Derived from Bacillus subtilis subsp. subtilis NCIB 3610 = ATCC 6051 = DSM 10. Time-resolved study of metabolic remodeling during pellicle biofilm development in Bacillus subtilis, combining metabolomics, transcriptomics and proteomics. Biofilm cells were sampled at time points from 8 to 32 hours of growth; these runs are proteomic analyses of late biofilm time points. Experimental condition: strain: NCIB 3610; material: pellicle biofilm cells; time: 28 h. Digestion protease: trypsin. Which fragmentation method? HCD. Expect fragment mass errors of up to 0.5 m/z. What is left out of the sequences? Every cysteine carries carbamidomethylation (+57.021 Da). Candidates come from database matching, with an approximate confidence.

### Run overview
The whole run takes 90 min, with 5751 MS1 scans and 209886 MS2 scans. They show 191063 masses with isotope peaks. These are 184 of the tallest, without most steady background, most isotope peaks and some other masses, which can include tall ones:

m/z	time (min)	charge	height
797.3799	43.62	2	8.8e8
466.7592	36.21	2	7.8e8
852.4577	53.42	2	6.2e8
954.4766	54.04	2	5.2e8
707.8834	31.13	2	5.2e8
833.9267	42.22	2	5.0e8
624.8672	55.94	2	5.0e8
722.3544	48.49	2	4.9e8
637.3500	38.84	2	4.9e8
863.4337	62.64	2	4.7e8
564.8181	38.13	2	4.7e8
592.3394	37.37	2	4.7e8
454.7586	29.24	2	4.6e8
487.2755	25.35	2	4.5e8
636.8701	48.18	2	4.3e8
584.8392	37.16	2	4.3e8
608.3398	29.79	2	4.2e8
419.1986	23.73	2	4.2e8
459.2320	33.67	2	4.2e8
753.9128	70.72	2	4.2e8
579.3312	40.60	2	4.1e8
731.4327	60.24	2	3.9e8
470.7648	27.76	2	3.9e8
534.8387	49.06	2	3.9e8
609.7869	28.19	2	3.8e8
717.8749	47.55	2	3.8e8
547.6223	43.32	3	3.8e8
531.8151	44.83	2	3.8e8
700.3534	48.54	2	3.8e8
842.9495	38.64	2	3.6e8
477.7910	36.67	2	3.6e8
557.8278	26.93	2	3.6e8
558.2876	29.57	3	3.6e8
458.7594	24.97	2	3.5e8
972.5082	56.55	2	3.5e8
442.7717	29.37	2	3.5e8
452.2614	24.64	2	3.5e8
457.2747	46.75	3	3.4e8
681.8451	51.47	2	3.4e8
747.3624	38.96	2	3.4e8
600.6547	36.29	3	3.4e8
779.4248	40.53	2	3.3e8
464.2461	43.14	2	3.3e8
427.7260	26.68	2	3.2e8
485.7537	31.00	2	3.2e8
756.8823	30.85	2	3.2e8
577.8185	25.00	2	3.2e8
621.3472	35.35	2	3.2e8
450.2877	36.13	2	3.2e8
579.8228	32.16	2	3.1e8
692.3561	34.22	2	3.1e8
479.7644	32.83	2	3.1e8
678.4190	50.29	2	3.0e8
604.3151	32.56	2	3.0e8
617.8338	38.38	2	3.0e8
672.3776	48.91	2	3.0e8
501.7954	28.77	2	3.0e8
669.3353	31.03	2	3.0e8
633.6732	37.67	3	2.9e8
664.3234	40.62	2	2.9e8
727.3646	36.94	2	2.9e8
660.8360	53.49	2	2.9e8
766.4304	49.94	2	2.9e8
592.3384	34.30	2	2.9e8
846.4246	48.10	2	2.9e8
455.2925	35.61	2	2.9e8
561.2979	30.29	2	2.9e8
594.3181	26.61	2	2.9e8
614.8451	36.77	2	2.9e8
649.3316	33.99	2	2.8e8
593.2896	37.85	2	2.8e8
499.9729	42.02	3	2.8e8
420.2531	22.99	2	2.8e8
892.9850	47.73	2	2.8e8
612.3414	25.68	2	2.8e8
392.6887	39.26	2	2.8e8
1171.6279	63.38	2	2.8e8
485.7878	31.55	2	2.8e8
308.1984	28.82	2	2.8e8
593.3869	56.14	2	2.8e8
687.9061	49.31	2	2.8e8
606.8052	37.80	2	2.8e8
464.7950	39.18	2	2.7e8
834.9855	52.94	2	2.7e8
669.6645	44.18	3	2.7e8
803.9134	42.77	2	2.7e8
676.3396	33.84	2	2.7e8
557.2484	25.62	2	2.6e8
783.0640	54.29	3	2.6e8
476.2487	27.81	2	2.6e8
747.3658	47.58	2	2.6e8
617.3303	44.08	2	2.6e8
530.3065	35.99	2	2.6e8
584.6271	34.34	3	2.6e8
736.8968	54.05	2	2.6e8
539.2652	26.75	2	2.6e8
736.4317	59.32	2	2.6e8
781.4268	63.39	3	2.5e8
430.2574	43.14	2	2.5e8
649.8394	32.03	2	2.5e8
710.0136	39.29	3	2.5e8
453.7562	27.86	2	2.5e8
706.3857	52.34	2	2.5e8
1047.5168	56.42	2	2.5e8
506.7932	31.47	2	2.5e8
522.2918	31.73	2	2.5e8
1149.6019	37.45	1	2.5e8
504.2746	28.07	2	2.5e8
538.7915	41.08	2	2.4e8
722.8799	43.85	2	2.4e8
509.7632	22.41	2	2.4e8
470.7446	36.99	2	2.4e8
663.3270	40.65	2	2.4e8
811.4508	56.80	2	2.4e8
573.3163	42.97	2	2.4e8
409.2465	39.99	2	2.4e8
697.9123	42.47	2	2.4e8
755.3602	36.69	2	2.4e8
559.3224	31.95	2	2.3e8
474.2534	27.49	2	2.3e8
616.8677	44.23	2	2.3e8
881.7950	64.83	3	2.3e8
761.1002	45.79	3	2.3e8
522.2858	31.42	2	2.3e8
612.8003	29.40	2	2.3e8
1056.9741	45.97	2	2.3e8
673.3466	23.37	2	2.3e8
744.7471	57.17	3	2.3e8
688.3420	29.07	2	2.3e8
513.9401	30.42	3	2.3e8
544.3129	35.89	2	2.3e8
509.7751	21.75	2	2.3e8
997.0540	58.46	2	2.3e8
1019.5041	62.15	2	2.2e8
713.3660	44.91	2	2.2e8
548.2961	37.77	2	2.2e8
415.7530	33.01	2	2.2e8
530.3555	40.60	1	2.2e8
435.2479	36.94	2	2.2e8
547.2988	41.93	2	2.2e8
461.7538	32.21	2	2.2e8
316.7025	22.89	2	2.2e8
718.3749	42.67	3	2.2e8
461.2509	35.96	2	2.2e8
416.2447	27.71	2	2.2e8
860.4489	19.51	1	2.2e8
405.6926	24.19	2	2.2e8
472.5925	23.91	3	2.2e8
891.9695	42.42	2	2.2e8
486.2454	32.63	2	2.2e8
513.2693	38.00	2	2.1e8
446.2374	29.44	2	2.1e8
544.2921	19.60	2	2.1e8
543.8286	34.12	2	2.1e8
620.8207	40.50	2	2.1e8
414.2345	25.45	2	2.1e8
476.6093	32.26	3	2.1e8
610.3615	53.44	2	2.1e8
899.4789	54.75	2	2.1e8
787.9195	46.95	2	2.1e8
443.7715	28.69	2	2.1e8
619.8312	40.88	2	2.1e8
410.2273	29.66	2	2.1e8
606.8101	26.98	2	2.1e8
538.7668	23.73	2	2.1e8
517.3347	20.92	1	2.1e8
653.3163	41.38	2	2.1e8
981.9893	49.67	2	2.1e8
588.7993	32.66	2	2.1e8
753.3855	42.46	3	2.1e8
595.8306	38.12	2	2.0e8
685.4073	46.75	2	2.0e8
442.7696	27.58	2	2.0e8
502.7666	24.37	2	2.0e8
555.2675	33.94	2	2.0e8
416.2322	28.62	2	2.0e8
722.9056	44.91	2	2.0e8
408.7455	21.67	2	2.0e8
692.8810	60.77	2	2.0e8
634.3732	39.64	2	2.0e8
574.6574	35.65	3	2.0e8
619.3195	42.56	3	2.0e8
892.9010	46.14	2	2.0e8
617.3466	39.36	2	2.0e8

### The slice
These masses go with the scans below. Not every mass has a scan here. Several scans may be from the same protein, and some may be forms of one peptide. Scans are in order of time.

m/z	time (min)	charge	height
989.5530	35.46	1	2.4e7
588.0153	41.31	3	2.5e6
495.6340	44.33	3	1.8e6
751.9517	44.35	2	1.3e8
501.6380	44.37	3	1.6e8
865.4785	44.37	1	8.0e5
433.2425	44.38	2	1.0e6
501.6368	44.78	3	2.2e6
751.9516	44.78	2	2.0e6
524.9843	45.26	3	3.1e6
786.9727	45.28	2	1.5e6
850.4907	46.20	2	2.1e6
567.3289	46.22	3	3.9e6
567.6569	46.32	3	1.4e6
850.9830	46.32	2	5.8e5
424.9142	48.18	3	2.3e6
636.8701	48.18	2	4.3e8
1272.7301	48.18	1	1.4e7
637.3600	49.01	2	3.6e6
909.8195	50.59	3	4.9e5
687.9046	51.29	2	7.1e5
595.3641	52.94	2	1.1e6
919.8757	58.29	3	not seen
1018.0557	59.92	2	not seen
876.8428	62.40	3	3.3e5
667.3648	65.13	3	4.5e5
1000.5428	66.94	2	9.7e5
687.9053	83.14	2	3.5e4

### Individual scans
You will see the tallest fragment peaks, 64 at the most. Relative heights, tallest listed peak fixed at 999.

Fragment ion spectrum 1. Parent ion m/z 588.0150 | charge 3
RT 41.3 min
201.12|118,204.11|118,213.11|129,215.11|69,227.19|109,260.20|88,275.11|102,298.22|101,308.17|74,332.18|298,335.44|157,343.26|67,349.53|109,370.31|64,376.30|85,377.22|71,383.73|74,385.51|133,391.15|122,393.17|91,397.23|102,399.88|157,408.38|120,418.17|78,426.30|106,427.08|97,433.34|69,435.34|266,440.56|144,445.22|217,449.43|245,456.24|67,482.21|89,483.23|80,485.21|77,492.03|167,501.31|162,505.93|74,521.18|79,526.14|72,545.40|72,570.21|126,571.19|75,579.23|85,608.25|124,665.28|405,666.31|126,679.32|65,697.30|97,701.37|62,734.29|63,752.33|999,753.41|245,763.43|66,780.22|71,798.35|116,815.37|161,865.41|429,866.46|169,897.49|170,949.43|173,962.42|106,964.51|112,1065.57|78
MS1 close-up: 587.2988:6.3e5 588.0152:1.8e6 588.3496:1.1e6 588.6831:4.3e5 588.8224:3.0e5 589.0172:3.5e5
Peak labels:
204.11 → y_2
275.11 → y_3
332.18 → y_4
445.22 → y_5
608.25 → y_6
665.28 → y_7
752.33 → y_8
865.41 → y_9
433.34 → y_9 2+
964.51 → y_10
1065.57 → y_11
260.20 → b_2
501.31 → b_4
697.30 → b_6
798.35 → b_7
399.88 → b_7 2+
897.49 → b_8
449.43 → b_8 2+
505.93 → b_9 2+
734.29 → y_8-H2O
666.31 → y_7 M+1
753.41 → y_8 M+1
866.46 → y_9 M+1
What it could be: {"MKKIPVTVLSGYLGAGK": 0.99}

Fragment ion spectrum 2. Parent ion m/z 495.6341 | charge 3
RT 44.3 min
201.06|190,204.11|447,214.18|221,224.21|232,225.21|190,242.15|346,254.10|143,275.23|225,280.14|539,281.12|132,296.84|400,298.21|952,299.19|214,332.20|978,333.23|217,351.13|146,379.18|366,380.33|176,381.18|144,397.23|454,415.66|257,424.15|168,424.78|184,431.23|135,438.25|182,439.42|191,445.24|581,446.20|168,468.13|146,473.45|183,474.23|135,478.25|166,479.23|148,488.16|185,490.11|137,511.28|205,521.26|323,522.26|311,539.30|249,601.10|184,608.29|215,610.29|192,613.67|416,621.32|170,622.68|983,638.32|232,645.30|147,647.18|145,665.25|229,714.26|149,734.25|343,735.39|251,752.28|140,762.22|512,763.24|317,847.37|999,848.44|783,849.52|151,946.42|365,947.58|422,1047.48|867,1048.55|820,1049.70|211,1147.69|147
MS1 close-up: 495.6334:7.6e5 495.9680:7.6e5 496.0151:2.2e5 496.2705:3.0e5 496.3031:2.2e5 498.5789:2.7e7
Compared with scan 1, this peptide measures about 277.14 Da lighter. The peaks in common include that scan's y_2, y_3, y_4, y_5, y_6 and y_7.
Peak labels:
204.11 → y_2
275.23 → y_3
332.20 → y_4
445.24 → y_5
608.29 → y_6
665.25 → y_7
734.25 → y_8
847.37 → y_9
424.15 → y_9 2+
946.42 → y_10
1047.48 → y_11
622.68 → y_13 2+
242.15 → b_2
438.25 → b_4
539.30 → b_5
638.32 → b_6
439.42 → b_9 2+
224.21 → b_2-H2O
621.32 → b_6-NH3
214.18 → a_2
521.26 → b_10 2+ or b_5-H2O
446.20 → y_5 M+1
What it could be: {"KIPVTVLS[-18.0106]GYLGAGK": 0.75}

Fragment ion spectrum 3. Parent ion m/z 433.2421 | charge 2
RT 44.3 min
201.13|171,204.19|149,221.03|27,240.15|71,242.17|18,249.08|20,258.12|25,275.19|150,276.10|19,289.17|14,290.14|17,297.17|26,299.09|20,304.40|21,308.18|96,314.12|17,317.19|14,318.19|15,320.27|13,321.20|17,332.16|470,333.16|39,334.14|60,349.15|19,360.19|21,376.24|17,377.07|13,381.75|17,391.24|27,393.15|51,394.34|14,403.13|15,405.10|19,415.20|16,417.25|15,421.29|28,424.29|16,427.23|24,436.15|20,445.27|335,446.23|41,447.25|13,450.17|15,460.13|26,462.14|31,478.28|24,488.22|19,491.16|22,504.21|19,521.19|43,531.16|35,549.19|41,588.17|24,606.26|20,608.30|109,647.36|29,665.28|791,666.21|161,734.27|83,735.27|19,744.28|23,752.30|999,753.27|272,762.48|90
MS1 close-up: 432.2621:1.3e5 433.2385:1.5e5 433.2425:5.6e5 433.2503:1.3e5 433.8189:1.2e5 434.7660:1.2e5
Relative to scan 1, the neutral mass is about 896.55 Da lighter. The peaks in common include scan 1's y_2, y_3, y_4, y_5, y_6, y_7 and y_8.
Peak labels:
204.19 → y_2
275.19 → y_3
332.16 → y_4
445.27 → y_5
608.30 → y_6
665.28 → y_7
752.30 → y_8
201.13 → b_2
421.29 → b_4
427.23 → y_5-H2O
647.36 → y_7-H2O
240.15 → b_3-H2O
446.23 → y_5 M+1
666.21 → y_7 M+1
753.27 → y_8 M+1
What it could be: {"LSGYLGAGK": 0.99}

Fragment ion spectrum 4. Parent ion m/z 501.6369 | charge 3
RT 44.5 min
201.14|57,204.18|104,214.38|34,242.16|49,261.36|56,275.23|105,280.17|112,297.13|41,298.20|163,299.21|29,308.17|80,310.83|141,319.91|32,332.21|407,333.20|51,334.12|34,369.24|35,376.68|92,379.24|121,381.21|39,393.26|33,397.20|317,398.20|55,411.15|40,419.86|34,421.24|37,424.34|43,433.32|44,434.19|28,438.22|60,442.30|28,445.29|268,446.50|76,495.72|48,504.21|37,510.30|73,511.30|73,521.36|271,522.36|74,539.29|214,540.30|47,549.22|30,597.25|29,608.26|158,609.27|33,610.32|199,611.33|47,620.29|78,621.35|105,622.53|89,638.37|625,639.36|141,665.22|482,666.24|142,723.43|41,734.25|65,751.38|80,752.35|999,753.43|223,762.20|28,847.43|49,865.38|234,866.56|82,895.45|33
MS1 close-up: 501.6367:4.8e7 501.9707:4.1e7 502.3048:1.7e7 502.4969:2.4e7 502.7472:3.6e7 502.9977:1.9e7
Relative to scan 1, the neutral mass is about 259.13 Da lighter. The peaks in common include that scan's y_3, y_4, y_5, y_6, y_7, y_8, y_9 and y_9 2+. Shifted by that mass: that scan's b_4 to 242.16 (b_2 here), b_6 to 438.22 (b_4 here), b_7 to 539.29 (b_5 here), b_8 to 638.37 (b_6 here).
Peak labels:
204.18 → y_2
275.23 → y_3
332.21 → y_4
445.29 → y_5
608.26 → y_6
665.22 → y_7
752.35 → y_8
865.38 → y_9
433.32 → y_9 2+
242.16 → b_2
438.22 → b_4
539.29 → b_5
638.37 → b_6
751.38 → b_7
419.86 → b_8 2+
895.45 → b_9
421.24 → b_4-NH3
621.35 → b_6-NH3
610.32 → a_6
376.68 → y_8 2+ or b_7 2+
540.30 → b_5 M+1
609.27 → y_6 M+1
639.36 → b_6 M+1
666.24 → y_7 M+1
753.43 → y_8 M+1
866.56 → y_9 M+1
What it could be: {"KIPVTVLSGYLGAGK": 0.99}

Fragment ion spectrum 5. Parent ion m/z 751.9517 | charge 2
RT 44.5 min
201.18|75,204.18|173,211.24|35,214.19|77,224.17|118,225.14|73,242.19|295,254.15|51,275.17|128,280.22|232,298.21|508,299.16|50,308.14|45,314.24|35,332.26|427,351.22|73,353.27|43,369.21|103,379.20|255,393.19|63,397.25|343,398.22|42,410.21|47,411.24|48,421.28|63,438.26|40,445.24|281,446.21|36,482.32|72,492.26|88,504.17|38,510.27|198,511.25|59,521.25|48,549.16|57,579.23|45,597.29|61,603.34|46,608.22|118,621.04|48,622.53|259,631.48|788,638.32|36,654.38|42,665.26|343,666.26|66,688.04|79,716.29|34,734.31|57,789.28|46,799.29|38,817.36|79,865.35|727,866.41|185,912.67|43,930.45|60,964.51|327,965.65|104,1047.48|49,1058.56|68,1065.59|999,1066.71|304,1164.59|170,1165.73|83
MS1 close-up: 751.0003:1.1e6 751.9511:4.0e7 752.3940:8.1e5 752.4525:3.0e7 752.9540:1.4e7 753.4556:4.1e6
Same neutral mass as scan 4, at another charge and at about the same time. Recurring here: scan 4's b_6, y_2, y_3, y_4, y_5, y_6, y_7 and y_9.
Peak labels:
204.18 → y_2
275.17 → y_3
332.26 → y_4
445.24 → y_5
608.22 → y_6
665.26 → y_7
865.35 → y_9
964.51 → y_10
1065.59 → y_11
1164.59 → y_12
631.48 → y_13 2+
688.04 → y_14 2+
242.19 → b_2
438.26 → b_4
638.32 → b_6
1058.56 → b_10
314.24 → y_4-H2O
734.31 → y_8-H2O
1047.48 → y_11-H2O
622.53 → y_13-H2O 2+
224.17 → b_2-H2O
421.28 → b_4-NH3
521.25 → b_5-H2O
214.19 → a_2
410.21 → a_4
446.21 → y_5 M+1
666.26 → y_7 M+1
866.41 → y_9 M+1
965.65 → y_10 M+1
1066.71 → y_11 M+1
1165.73 → y_12 M+1
What it could be: {"KIPVTVLSGYLGAGK": 0.99}

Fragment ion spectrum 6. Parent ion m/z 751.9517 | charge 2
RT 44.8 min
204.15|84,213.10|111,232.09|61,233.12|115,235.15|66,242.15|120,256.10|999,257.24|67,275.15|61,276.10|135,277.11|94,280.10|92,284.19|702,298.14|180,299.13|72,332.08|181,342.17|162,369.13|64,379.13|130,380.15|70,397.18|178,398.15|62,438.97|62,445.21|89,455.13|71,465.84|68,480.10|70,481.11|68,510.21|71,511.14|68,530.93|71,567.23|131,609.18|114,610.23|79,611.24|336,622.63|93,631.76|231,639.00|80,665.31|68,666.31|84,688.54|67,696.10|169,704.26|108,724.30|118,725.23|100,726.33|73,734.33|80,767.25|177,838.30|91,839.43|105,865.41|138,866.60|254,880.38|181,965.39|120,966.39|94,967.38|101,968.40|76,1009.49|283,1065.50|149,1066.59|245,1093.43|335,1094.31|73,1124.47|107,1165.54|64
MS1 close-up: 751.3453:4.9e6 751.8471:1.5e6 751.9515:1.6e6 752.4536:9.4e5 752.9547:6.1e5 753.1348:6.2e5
Same precursor as scan 5 and at about the same time. The peaks in common include that scan's b_2, y_2, y_3, y_4, y_5, y_7, y_9 and y_11.
Peak labels:
204.15 → y_2
275.15 → y_3
332.08 → y_4
445.21 → y_5
665.31 → y_7
865.41 → y_9
1065.50 → y_11
242.15 → b_2
838.30 → b_8
734.33 → b_7-NH3 or y_8-H2O
What it could be: {"KIPVTVLSGYLGAGK": 0.90}

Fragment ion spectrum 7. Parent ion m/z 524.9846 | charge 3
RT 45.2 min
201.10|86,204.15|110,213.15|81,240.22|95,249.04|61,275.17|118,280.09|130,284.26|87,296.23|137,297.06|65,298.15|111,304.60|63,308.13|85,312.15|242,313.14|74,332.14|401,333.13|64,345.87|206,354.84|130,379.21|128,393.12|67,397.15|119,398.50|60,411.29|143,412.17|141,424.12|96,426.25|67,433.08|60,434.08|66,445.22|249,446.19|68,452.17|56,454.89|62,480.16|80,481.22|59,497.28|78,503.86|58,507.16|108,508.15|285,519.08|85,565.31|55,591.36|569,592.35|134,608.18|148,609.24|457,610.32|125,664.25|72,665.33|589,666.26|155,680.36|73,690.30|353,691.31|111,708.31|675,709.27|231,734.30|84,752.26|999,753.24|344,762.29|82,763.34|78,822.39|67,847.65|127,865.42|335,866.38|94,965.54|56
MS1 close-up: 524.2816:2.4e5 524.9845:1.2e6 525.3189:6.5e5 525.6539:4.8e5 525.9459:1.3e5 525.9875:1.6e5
Against scan 4, this peptide measures about 70.04 Da heavier. Recurring here: that scan's y_3, y_4, y_5, y_6, y_7, y_8, y_9 and y_9 2+. Shifted by that mass, divided by the ion's charge: scan 4's b_2 to 312.15, b_4 to 508.15, b_5 to 609.24, b_6 to 708.31, b_8 2+ to 454.89.
Peak labels:
204.15 → y_2
275.17 → y_3
332.14 → y_4
445.22 → y_5
608.18 → y_6
304.60 → y_6 2+
665.33 → y_7
752.26 → y_8
865.42 → y_9
433.08 → y_9 2+
312.15 → b_2
508.15 → b_4
609.24 → b_5
708.31 → b_6
354.84 → b_6 2+
411.29 → b_7 2+
454.89 → b_8 2+
965.54 → b_9
734.30 → y_8-H2O
424.12 → y_9-H2O 2+
690.30 → b_6-H2O
680.36 → a_6
519.08 → precursor-H2O 3+
446.19 → y_5 M+1
610.32 → b_5 M+1
666.26 → y_7 M+1
709.27 → b_6 M+1
753.24 → y_8 M+1
866.38 → y_9 M+1
What it could be: {"K[+70.0419]IPVTVLSGYLGAGK": 0.85}

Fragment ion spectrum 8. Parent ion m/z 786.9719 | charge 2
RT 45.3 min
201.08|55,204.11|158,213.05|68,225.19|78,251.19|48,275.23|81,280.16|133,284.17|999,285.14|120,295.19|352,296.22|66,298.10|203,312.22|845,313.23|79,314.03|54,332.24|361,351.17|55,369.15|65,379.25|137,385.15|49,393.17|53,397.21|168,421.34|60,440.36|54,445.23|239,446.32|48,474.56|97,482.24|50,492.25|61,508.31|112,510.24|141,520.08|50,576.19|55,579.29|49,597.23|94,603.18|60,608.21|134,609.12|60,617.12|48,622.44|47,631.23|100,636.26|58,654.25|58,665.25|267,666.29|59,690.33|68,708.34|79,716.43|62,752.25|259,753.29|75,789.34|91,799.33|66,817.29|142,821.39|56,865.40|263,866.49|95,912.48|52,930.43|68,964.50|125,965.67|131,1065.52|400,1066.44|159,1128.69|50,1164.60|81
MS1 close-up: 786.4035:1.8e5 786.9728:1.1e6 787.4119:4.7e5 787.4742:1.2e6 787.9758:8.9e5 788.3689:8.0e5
Same neutral mass as scan 7, in a different charge state and at about the same time. The peaks in common include that scan's y_2, y_3, y_4, y_5, y_6, y_7, y_8 and y_9.
Peak labels:
204.11 → y_2
275.23 → y_3
332.24 → y_4
445.23 → y_5
608.21 → y_6
665.25 → y_7
752.25 → y_8
865.40 → y_9
964.50 → y_10
1065.52 → y_11
1164.60 → y_12
631.23 → y_13 2+
312.22 → b_2
508.31 → b_4
708.34 → b_6
821.39 → b_7
965.67 → b_9
1128.69 → b_10
295.19 → b_2-NH3
690.33 → b_6-H2O
284.17 → a_2
446.32 → y_5 M+1
609.12 → y_6 M+1
666.29 → y_7 M+1
753.29 → y_8 M+1
866.49 → y_9 M+1
1066.44 → y_11 M+1
What it could be: {"K[+70.0419]IPVTVLSGYLGAGK": 0.90}

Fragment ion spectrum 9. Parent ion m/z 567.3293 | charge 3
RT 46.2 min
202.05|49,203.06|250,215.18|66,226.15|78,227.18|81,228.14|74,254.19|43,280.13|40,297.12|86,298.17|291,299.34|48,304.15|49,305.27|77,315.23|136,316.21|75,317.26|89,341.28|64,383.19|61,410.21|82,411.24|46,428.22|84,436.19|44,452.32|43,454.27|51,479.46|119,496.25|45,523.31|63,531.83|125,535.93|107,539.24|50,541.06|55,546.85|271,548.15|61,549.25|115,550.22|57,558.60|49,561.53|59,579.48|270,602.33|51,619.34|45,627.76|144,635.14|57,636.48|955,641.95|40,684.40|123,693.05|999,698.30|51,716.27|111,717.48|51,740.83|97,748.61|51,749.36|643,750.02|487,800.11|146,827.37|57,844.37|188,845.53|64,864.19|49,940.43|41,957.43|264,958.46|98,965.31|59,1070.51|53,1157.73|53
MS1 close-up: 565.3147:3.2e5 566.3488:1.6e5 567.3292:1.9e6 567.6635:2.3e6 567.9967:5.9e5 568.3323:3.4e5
Peak labels:
317.26 → y_3
602.33 → y_5
716.27 → y_6
844.37 → y_7
957.43 → y_8
479.46 → y_8 2+
1070.51 → y_9
535.93 → y_9 2+
1157.73 → y_10
579.48 → y_10 2+
636.48 → y_11 2+
693.05 → y_12 2+
749.36 → y_13 2+
800.11 → y_14 2+
203.06 → b_2
428.22 → y_4-H2O
698.30 → y_6-H2O
827.37 → y_7-NH3
940.43 → y_8-NH3
298.17 → b_3-H2O
740.83 → y_13-NH3 2+ or y_13-H2O 2+
845.53 → y_7 M+1
958.46 → y_8 M+1
What it could be: {"TTLLNSILQNREGLK": 0.99}

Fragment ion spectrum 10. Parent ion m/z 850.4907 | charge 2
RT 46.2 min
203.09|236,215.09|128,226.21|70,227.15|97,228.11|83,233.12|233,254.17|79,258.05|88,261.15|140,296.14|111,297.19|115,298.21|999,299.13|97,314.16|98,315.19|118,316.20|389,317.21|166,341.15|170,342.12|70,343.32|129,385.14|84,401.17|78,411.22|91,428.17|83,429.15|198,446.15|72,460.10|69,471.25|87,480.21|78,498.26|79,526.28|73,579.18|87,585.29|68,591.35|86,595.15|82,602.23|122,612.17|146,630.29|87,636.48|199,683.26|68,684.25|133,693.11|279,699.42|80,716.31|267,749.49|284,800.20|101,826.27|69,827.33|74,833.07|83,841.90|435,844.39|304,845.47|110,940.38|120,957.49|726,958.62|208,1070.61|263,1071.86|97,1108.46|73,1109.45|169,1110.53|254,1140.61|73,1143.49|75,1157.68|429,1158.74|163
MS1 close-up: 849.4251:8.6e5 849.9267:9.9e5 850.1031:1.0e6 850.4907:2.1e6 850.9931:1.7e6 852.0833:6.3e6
Same neutral mass as scan 9, at another charge and at about the same time. Recurring here: that scan's y_7, y_8, y_9, y_10, y_11 2+, y_12 2+, y_13 2+ and y_14 2+.
Peak labels:
317.21 → y_3
446.15 → y_4
716.31 → y_6
844.39 → y_7
957.49 → y_8
1070.61 → y_9
1157.68 → y_10
636.48 → y_11 2+
693.11 → y_12 2+
749.49 → y_13 2+
800.20 → y_14 2+
203.09 → b_2
316.20 → b_3
630.29 → b_6
585.29 → y_5-NH3
827.33 → y_7-NH3
1140.61 → y_10-NH3
298.21 → b_3-H2O
411.22 → b_4-H2O
526.28 → b_5-NH3
401.17 → a_4
429.15 → b_4 or y_4-NH3
602.23 → y_5 or a_6
841.90 → precursor-H2O 2+
845.47 → y_7 M+1
958.62 → y_8 M+1
1158.74 → y_10 M+1
What it could be: {"TTLLNSILQNREGLK": 0.99}

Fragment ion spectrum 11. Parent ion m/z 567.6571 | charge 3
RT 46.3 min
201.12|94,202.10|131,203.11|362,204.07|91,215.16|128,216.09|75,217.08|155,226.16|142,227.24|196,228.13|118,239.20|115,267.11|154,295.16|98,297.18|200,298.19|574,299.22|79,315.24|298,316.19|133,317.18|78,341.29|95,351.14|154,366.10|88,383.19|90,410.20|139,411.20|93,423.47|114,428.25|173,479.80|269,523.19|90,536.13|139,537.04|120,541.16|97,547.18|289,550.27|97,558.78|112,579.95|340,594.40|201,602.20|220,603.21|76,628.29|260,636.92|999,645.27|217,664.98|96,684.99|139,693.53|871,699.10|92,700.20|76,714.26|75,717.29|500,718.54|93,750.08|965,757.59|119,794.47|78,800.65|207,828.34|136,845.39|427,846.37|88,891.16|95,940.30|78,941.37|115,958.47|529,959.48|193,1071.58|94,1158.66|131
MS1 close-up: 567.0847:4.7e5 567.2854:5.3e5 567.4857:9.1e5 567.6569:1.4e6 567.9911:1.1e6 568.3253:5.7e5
Compared with scan 10, this peptide measures about 0.98 Da heavier. The peaks in common include that scan's b_2, y_3, y_11 2+, y_12 2+ and y_14 2+.
Peak labels:
317.18 → y_3
717.29 → y_6
845.39 → y_7
423.47 → y_7 2+
958.47 → y_8
479.80 → y_8 2+
1071.58 → y_9
536.13 → y_9 2+
1158.66 → y_10
579.95 → y_10 2+
636.92 → y_11 2+
693.53 → y_12 2+
750.08 → y_13 2+
800.65 → y_14 2+
203.11 → b_2
550.27 → b_10 2+
828.34 → y_7-NH3
298.19 → b_3-H2O
602.20 → y_5 or a_6
846.37 → y_7 M+1
959.48 → y_8 M+1
What it could be: {"TTLLNSILQN[+0.9840]REGLK": 0.98}

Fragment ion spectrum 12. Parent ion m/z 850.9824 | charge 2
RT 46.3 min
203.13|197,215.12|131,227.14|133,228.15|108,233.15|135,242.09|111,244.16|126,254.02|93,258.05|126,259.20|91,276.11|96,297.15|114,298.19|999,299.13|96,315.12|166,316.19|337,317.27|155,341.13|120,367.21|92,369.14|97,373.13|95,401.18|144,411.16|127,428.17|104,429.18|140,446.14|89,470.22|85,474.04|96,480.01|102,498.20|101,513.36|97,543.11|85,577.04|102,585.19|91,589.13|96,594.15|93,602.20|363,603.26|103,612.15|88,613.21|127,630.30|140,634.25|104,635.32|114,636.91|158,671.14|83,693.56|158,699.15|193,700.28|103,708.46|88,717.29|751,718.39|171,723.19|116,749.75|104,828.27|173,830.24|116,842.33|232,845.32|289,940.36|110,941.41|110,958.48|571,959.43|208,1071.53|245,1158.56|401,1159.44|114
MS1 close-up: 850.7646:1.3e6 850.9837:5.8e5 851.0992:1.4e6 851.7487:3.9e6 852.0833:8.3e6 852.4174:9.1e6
Same neutral mass as scan 11, at another charge and at about the same time. A modification may sit on another residue here, which would move the fragments between the two sites. Shared peaks include that scan's b_2, y_6, y_7, y_8, y_9, y_10, y_11 2+ and y_12 2+.
Peak labels:
446.14 → y_4
603.26 → y_5
717.29 → y_6
845.32 → y_7
958.48 → y_8
1071.53 → y_9
1158.56 → y_10
636.91 → y_11 2+
693.56 → y_12 2+
203.13 → b_2
316.19 → b_3
429.18 → b_4
543.11 → b_5
630.30 → b_6
242.09 → y_2-H2O
428.17 → y_4-H2O
941.41 → y_8-NH3
298.19 → b_3-H2O
411.16 → b_4-H2O
613.21 → b_6-NH3
401.18 → a_4
602.20 → a_6
718.39 → y_6 M+1
959.43 → y_8 M+1
1159.44 → y_10 M+1
What it could be: {"TTLLNSILQNR[+0.9840]EGLK": 0.55, "TTLLNSILQN[+0.9840]REGLK": 0.40}
Localization is not certain.

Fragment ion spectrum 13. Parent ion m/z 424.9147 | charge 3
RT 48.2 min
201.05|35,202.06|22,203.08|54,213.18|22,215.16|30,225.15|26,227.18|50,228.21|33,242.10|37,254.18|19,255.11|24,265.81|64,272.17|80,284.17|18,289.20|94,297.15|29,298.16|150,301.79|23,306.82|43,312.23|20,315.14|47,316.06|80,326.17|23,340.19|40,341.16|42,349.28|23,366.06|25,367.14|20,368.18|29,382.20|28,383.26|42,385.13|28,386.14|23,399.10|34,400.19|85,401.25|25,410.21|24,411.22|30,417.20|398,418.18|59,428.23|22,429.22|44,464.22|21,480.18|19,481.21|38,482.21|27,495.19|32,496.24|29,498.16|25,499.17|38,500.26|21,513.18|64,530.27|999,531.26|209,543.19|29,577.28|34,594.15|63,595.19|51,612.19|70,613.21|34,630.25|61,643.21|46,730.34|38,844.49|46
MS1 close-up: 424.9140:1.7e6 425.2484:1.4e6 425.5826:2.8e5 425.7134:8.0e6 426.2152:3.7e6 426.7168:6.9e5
Compared with scan 9, this peptide measures about 427.24 Da lighter. Recurring here: scan 9's b_2. Moved by the same mass: scan 9's y_6 to 289.20 (y_2 here), y_7 to 417.20 (y_3 here), y_8 to 530.27 (y_4 here), y_10 to 730.34 (y_6 here).
Peak labels:
289.20 → y_2
417.20 → y_3
530.27 → y_4
730.34 → y_6
844.49 → y_7
203.08 → b_2
316.06 → b_3
429.22 → b_4
543.19 → b_5
630.25 → b_6
400.19 → y_3-NH3
298.16 → b_3-H2O
401.25 → y_3-NH3 M+1
418.18 → y_3 M+1
531.26 → y_4 M+1
What it could be: {"TTLLNSILQNR": 0.99}

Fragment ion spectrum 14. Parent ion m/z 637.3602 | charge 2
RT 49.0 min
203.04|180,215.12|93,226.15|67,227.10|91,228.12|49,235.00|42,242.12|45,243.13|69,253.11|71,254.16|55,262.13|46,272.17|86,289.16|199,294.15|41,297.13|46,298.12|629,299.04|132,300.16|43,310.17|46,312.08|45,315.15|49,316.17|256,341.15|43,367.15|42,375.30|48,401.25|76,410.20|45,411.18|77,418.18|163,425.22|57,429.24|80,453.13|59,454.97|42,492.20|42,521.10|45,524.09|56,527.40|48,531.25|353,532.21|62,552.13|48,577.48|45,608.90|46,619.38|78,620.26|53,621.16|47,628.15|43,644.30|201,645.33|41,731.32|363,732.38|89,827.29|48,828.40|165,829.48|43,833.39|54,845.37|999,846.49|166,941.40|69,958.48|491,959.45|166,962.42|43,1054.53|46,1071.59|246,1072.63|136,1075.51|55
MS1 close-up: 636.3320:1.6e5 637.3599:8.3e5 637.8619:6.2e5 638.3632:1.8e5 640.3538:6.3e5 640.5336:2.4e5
Compared with scan 13, the neutral mass is about 0.98 Da heavier. The peaks in common include scan 13's b_2, b_3, b_4 and y_2.
Peak labels:
289.16 → y_2
418.18 → y_3
531.25 → y_4
644.30 → y_5
731.32 → y_6
845.37 → y_7
958.48 → y_8
1071.59 → y_9
203.04 → b_2
316.17 → b_3
429.24 → b_4
272.17 → y_2-NH3
828.40 → y_7-NH3
941.40 → y_8-NH3
1054.53 → y_9-NH3
298.12 → b_3-H2O
411.18 → b_4-H2O
401.25 → a_4
532.21 → y_4 M+1
645.33 → y_5 M+1
732.38 → y_6 M+1
829.48 → y_7-NH3 M+1
846.49 → y_7 M+1
959.45 → y_8 M+1
1072.63 → y_9 M+1
What it could be: {"TTLLNSILQ[+0.9840]NR": 0.85, "TTLLNSILQN[+0.9840]R": 0.10}
Localization is not certain.

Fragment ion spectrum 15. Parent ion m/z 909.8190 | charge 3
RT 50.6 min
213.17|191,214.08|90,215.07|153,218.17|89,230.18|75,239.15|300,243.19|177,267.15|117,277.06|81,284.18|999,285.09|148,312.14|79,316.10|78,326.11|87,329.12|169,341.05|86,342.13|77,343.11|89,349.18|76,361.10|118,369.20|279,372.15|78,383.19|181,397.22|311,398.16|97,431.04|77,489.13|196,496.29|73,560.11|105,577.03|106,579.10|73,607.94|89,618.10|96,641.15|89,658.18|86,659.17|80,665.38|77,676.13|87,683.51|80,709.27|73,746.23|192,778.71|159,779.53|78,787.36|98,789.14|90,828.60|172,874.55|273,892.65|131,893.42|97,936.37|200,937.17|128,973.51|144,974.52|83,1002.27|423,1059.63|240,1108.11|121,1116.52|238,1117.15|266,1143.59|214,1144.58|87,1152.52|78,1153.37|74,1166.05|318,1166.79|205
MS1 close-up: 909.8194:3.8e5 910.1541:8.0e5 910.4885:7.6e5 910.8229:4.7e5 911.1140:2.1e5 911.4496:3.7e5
Peak labels:
489.13 → y_5
746.23 → y_7
874.55 → y_8
973.51 → y_9
1143.59 → y_11
607.94 → y_12 2+
665.38 → y_13 2+
828.60 → y_16 2+
936.37 → y_18 2+
1002.27 → y_19 2+
1059.63 → y_20 2+
1116.52 → y_21 2+
1166.05 → y_22 2+
284.18 → b_3
397.22 → b_4
496.29 → b_5
369.20 → a_4
398.16 → b_4 M+1
974.52 → y_9 M+1
1144.58 → y_11 M+1
What it could be: {"IAVIVNDMSEVNIDAGLVKQEGGLSR": 0.99}

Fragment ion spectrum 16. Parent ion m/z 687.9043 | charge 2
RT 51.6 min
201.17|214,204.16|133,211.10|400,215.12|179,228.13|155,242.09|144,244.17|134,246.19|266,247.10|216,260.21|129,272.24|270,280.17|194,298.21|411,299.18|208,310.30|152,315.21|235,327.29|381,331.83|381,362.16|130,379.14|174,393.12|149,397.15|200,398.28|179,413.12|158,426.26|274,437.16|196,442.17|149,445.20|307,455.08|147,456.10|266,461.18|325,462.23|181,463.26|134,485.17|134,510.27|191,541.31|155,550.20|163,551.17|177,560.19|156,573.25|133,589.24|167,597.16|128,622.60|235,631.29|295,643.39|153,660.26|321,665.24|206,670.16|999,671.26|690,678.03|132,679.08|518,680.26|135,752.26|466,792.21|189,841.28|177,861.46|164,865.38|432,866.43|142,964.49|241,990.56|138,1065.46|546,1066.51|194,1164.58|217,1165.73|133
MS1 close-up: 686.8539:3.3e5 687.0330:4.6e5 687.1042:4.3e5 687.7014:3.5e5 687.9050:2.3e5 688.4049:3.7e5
Compared with scan 5, the neutral mass is about 128.09 Da lighter. Shared peaks include scan 5's y_2, y_5, y_7, y_9, y_10, y_11, y_12 and y_13 2+. Moved by the same mass: scan 5's b_6 to 510.27 (b_5 here).
Peak labels:
204.16 → y_2
445.20 → y_5
665.24 → y_7
752.26 → y_8
865.38 → y_9
964.49 → y_10
1065.46 → y_11
1164.58 → y_12
631.29 → y_13 2+
211.10 → b_2
510.27 → b_5
393.12 → b_4-H2O
679.08 → precursor-H2O 2+
866.43 → y_9 M+1
1066.51 → y_11 M+1
1165.73 → y_12 M+1
What it could be: {"IPVTVLSGYLGAGK": 0.99}

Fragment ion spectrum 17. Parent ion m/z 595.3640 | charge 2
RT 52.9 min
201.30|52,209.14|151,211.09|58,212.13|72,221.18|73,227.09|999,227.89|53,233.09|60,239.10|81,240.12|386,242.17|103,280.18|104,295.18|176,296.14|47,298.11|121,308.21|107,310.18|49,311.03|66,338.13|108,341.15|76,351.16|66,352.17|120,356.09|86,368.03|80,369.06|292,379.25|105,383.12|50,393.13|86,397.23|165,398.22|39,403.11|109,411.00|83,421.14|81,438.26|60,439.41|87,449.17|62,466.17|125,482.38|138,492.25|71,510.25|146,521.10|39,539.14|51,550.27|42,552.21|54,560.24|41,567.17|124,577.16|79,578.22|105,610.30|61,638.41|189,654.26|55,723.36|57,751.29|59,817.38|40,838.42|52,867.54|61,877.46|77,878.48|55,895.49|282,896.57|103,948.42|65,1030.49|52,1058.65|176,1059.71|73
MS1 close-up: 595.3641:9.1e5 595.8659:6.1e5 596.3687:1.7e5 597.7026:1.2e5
Relative to scan 5, the neutral mass is about 313.18 Da lighter. The peaks in common include that scan's b_2, b_4, b_6 and b_10. Moved by the same mass: scan 5's y_6 to 295.18 (y_2 here), y_7 to 352.17 (y_3 here), y_9 to 552.21 (y_5 here).
Peak labels:
295.18 → y_2
352.17 → y_3
552.21 → y_5
242.17 → b_2
438.26 → b_4
638.41 → b_6
838.42 → b_8
895.49 → b_9
1058.65 → b_10
877.46 → b_9-H2O
867.54 → a_9
421.14 → y_4-H2O or b_4-NH3
439.41 → y_4 or b_9-H2O 2+
896.57 → b_9 M+1
1059.71 → b_10 M+1
What it could be: {"KIPVTVLSGYL": 0.99}

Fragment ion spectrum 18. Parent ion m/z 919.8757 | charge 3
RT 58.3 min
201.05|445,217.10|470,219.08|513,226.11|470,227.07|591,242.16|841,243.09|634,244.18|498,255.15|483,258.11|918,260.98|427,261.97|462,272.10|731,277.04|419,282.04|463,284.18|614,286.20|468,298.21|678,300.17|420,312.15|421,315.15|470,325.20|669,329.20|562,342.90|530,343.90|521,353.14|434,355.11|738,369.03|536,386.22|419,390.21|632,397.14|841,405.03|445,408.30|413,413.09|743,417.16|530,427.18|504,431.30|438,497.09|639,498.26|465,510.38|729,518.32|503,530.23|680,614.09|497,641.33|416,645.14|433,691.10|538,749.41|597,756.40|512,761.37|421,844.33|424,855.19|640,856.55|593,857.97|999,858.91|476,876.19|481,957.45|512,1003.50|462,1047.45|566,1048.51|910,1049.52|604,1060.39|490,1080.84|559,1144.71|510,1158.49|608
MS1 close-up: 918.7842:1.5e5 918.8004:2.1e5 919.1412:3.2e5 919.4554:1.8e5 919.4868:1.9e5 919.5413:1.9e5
Peak labels:
417.16 → y_3
530.23 → y_4
957.45 → y_8
1003.50 → y_19 2+
1060.39 → y_20 2+
242.16 → b_2
844.33 → y_7 or b_17 2+
What it could be: {"KIPVTVLSGYLGAGKTTLLNSILQNR as its M+1 isotope": 0.55}

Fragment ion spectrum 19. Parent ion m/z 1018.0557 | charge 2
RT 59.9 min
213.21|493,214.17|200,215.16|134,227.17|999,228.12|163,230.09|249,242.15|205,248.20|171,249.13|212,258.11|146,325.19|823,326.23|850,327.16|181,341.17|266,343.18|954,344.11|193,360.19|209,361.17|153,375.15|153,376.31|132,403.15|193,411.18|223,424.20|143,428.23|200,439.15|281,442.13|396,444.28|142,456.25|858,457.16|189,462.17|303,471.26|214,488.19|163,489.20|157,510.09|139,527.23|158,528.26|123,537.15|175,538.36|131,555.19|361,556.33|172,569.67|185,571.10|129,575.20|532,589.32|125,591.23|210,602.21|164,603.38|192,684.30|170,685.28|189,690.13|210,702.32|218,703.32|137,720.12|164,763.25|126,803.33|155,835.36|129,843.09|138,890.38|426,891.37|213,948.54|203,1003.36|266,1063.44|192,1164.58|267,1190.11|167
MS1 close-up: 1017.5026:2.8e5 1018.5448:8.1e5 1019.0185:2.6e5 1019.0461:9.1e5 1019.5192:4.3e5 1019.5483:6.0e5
Peak labels:
248.20 → y_2
361.17 → y_3
462.17 → y_4
591.23 → y_5
343.18 → b_3
456.25 → b_4
555.19 → b_5
702.32 → b_6
230.09 → y_2-H2O
325.19 → b_3-H2O
439.15 → b_4-NH3
684.30 → b_6-H2O
685.28 → b_6-NH3
428.23 → a_4
527.23 → a_5
457.16 → b_4 M+1
556.33 → b_5 M+1
What it could be: {"LTQLVFIGTDLNEETITK": 0.99}

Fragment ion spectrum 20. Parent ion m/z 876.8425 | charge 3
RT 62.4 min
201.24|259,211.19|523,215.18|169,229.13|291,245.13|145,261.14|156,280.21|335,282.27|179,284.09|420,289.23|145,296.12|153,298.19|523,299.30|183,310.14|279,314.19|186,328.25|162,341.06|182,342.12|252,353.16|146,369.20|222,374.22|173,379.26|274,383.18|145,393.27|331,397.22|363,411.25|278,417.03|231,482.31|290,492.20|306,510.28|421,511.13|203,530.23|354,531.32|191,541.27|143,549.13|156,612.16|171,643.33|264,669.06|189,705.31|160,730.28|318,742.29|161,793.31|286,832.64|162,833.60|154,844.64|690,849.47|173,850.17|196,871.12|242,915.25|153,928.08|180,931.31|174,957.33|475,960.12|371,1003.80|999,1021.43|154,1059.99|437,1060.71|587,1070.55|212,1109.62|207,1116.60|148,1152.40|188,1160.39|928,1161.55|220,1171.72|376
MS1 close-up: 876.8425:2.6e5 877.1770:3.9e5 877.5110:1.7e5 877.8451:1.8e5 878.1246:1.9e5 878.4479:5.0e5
Against scan 13, this peptide measures about 1355.78 Da heavier. Recurring here: that scan's y_2, y_3, y_4, y_6 and y_7.
Peak labels:
289.23 → y_2
417.03 → y_3
530.23 → y_4
643.33 → y_5
730.28 → y_6
844.64 → y_7
957.33 → y_8
1070.55 → y_9
793.31 → y_15 2+
850.17 → y_16 2+
960.12 → y_18 2+
1003.80 → y_19 2+
1059.99 → y_20 2+
1109.62 → y_21 2+
1160.39 → y_22 2+
211.19 → b_2
310.14 → b_3
411.25 → b_4
510.28 → b_5
393.27 → b_4-H2O
492.20 → b_5-H2O
282.27 → a_3
383.18 → a_4
482.31 → a_5
1171.72 → y_10 or b_12
871.12 → precursor-H2O 3+
What it could be: {"IPVTVLSGYLGAGKTTLLNSILQNR": 0.99}

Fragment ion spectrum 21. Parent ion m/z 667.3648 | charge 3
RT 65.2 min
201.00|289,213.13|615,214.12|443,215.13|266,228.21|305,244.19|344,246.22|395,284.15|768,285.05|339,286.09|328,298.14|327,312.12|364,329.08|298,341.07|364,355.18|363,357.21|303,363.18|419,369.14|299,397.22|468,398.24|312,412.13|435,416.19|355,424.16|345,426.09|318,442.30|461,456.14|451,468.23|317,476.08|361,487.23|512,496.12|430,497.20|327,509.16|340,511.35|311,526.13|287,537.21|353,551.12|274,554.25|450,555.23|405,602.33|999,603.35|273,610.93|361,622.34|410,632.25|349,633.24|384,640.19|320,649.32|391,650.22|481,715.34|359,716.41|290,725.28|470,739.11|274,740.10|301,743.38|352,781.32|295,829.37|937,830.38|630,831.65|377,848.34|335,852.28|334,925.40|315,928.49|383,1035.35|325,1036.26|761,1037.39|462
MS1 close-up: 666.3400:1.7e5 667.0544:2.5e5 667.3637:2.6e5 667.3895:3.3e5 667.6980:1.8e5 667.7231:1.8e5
Relative to scan 15, this peptide measures about 727.36 Da lighter. Shared peaks include that scan's b_3 and b_4. Moved by the same mass: scan 15's y_9 to 246.22 (y_2 here), y_11 to 416.19 (y_4 here).
Peak labels:
246.22 → y_2
416.19 → y_4
487.23 → y_5
602.33 → y_6
715.34 → y_7
829.37 → y_8
928.49 → y_9
284.15 → b_3
397.22 → b_4
725.28 → b_7
537.21 → b_10 2+
369.14 → a_4
603.35 → y_6 M+1
830.38 → y_8 M+1
What it could be: {"IAVIVNDMSEVNIDAGLVK": 0.99}

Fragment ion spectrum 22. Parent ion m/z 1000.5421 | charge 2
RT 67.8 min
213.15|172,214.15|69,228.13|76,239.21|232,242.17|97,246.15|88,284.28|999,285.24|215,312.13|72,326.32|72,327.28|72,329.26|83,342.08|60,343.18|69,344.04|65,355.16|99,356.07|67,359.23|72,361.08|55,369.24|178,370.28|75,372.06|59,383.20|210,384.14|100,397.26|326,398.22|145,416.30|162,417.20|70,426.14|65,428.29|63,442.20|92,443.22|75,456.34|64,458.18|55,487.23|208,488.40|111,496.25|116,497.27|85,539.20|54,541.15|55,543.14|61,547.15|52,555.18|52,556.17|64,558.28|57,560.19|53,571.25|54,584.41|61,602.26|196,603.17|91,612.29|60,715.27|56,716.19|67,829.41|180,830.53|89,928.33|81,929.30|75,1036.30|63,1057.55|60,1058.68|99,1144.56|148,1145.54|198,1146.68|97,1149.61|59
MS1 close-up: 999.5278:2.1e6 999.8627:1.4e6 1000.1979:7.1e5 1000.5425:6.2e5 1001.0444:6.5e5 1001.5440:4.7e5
Same neutral mass as scan 21, in a different charge state, but 3 min later. Recurring here: that scan's b_3, b_4, y_2, y_4, y_5, y_6, y_7 and y_8.
Peak labels:
246.15 → y_2
359.23 → y_3
416.30 → y_4
487.23 → y_5
602.26 → y_6
715.27 → y_7
829.41 → y_8
1057.55 → y_10
1144.56 → y_11
284.28 → b_3
397.26 → b_4
496.25 → b_5
228.13 → y_2-H2O
369.24 → a_4
603.17 → y_6 M+1
830.53 → y_8 M+1
What it could be: {"IAVIVNDMSEVNIDAGLVK": 0.99}

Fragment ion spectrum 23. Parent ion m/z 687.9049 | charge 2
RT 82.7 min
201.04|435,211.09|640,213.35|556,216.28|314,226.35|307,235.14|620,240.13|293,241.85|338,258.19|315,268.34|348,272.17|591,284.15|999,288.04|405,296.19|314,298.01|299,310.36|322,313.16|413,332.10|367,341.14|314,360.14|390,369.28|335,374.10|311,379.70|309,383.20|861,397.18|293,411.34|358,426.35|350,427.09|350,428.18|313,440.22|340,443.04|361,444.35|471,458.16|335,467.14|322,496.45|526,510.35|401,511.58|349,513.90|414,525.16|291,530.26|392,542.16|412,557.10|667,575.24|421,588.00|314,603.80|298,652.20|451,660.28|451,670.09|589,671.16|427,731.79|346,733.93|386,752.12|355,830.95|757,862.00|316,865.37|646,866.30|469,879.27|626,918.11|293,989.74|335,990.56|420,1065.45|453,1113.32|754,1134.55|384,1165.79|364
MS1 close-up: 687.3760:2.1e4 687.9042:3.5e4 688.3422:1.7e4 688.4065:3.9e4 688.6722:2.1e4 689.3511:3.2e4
The same precursor as scan 16, but 31 min later. The peaks in common include scan 16's b_2, b_5, y_8, y_9 and y_11.
Peak labels:
332.10 → y_4
752.12 → y_8
865.37 → y_9
1065.45 → y_11
211.09 → b_2
411.34 → b_4
510.35 → b_5
What it could be: {"IPVTVLSGYLGAGK": 0.90}

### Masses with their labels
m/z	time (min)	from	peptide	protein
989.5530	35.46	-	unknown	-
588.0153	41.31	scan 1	MKKIPVTVLSGYLGAGK	yciC
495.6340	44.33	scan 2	KIPVTVLS[-18.0106]GYLGAGK (uncertain)	yciC, if the peptide is right
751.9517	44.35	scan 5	KIPVTVLSGYLGAGK	yciC
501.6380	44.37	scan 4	KIPVTVLSGYLGAGK	yciC
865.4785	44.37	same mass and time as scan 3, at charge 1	LSGYLGAGK	yciC
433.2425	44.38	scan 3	LSGYLGAGK	yciC
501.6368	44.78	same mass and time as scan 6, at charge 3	KIPVTVLSGYLGAGK	yciC
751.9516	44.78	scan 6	KIPVTVLSGYLGAGK	yciC
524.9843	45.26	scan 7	K[+70.0419]IPVTVLSGYLGAGK	yciC
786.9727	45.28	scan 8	K[+70.0419]IPVTVLSGYLGAGK	yciC
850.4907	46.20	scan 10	TTLLNSILQNREGLK	yciC
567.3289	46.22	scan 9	TTLLNSILQNREGLK	yciC
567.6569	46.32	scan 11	TTLLNSILQN[+0.9840]REGLK	yciC
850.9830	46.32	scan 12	TTLLNSILQNR[+0.9840]EGLK (site uncertain)	yciC
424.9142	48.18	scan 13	TTLLNSILQNR	yciC
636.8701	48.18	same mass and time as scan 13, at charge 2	TTLLNSILQNR	yciC
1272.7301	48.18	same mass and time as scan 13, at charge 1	TTLLNSILQNR	yciC
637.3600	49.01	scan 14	TTLLNSILQ[+0.9840]NR (site uncertain)	yciC
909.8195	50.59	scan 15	IAVIVNDMSEVNIDAGLVKQEGGLSR	yciC
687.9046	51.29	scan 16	IPVTVLSGYLGAGK	yciC
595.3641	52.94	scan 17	KIPVTVLSGYL	yciC
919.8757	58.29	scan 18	KIPVTVLSGYLGAGKTTLLNSILQNR as its M+1 isotope (uncertain)	yciC, if the peptide is right
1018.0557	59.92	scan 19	LTQLVFIGTDLNEETITK	a variant or close relative of yciC
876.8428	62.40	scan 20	IPVTVLSGYLGAGKTTLLNSILQNR	yciC
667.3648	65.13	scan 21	IAVIVNDMSEVNIDAGLVK	yciC
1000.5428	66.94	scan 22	IAVIVNDMSEVNIDAGLVK	yciC
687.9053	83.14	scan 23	IPVTVLSGYLGAGK	yciC

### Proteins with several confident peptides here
- Scans 1, 3, 4, 5, 6, 7, 8, 9, 10, 11, 12, 13, 14, 15, 16, 17, 19, 20, 21, 22 and 23: 11 peptides of Zinc chaperone YciC (yciC, P94400) or of its close relatives. Scans 2 and 18 may belong here too.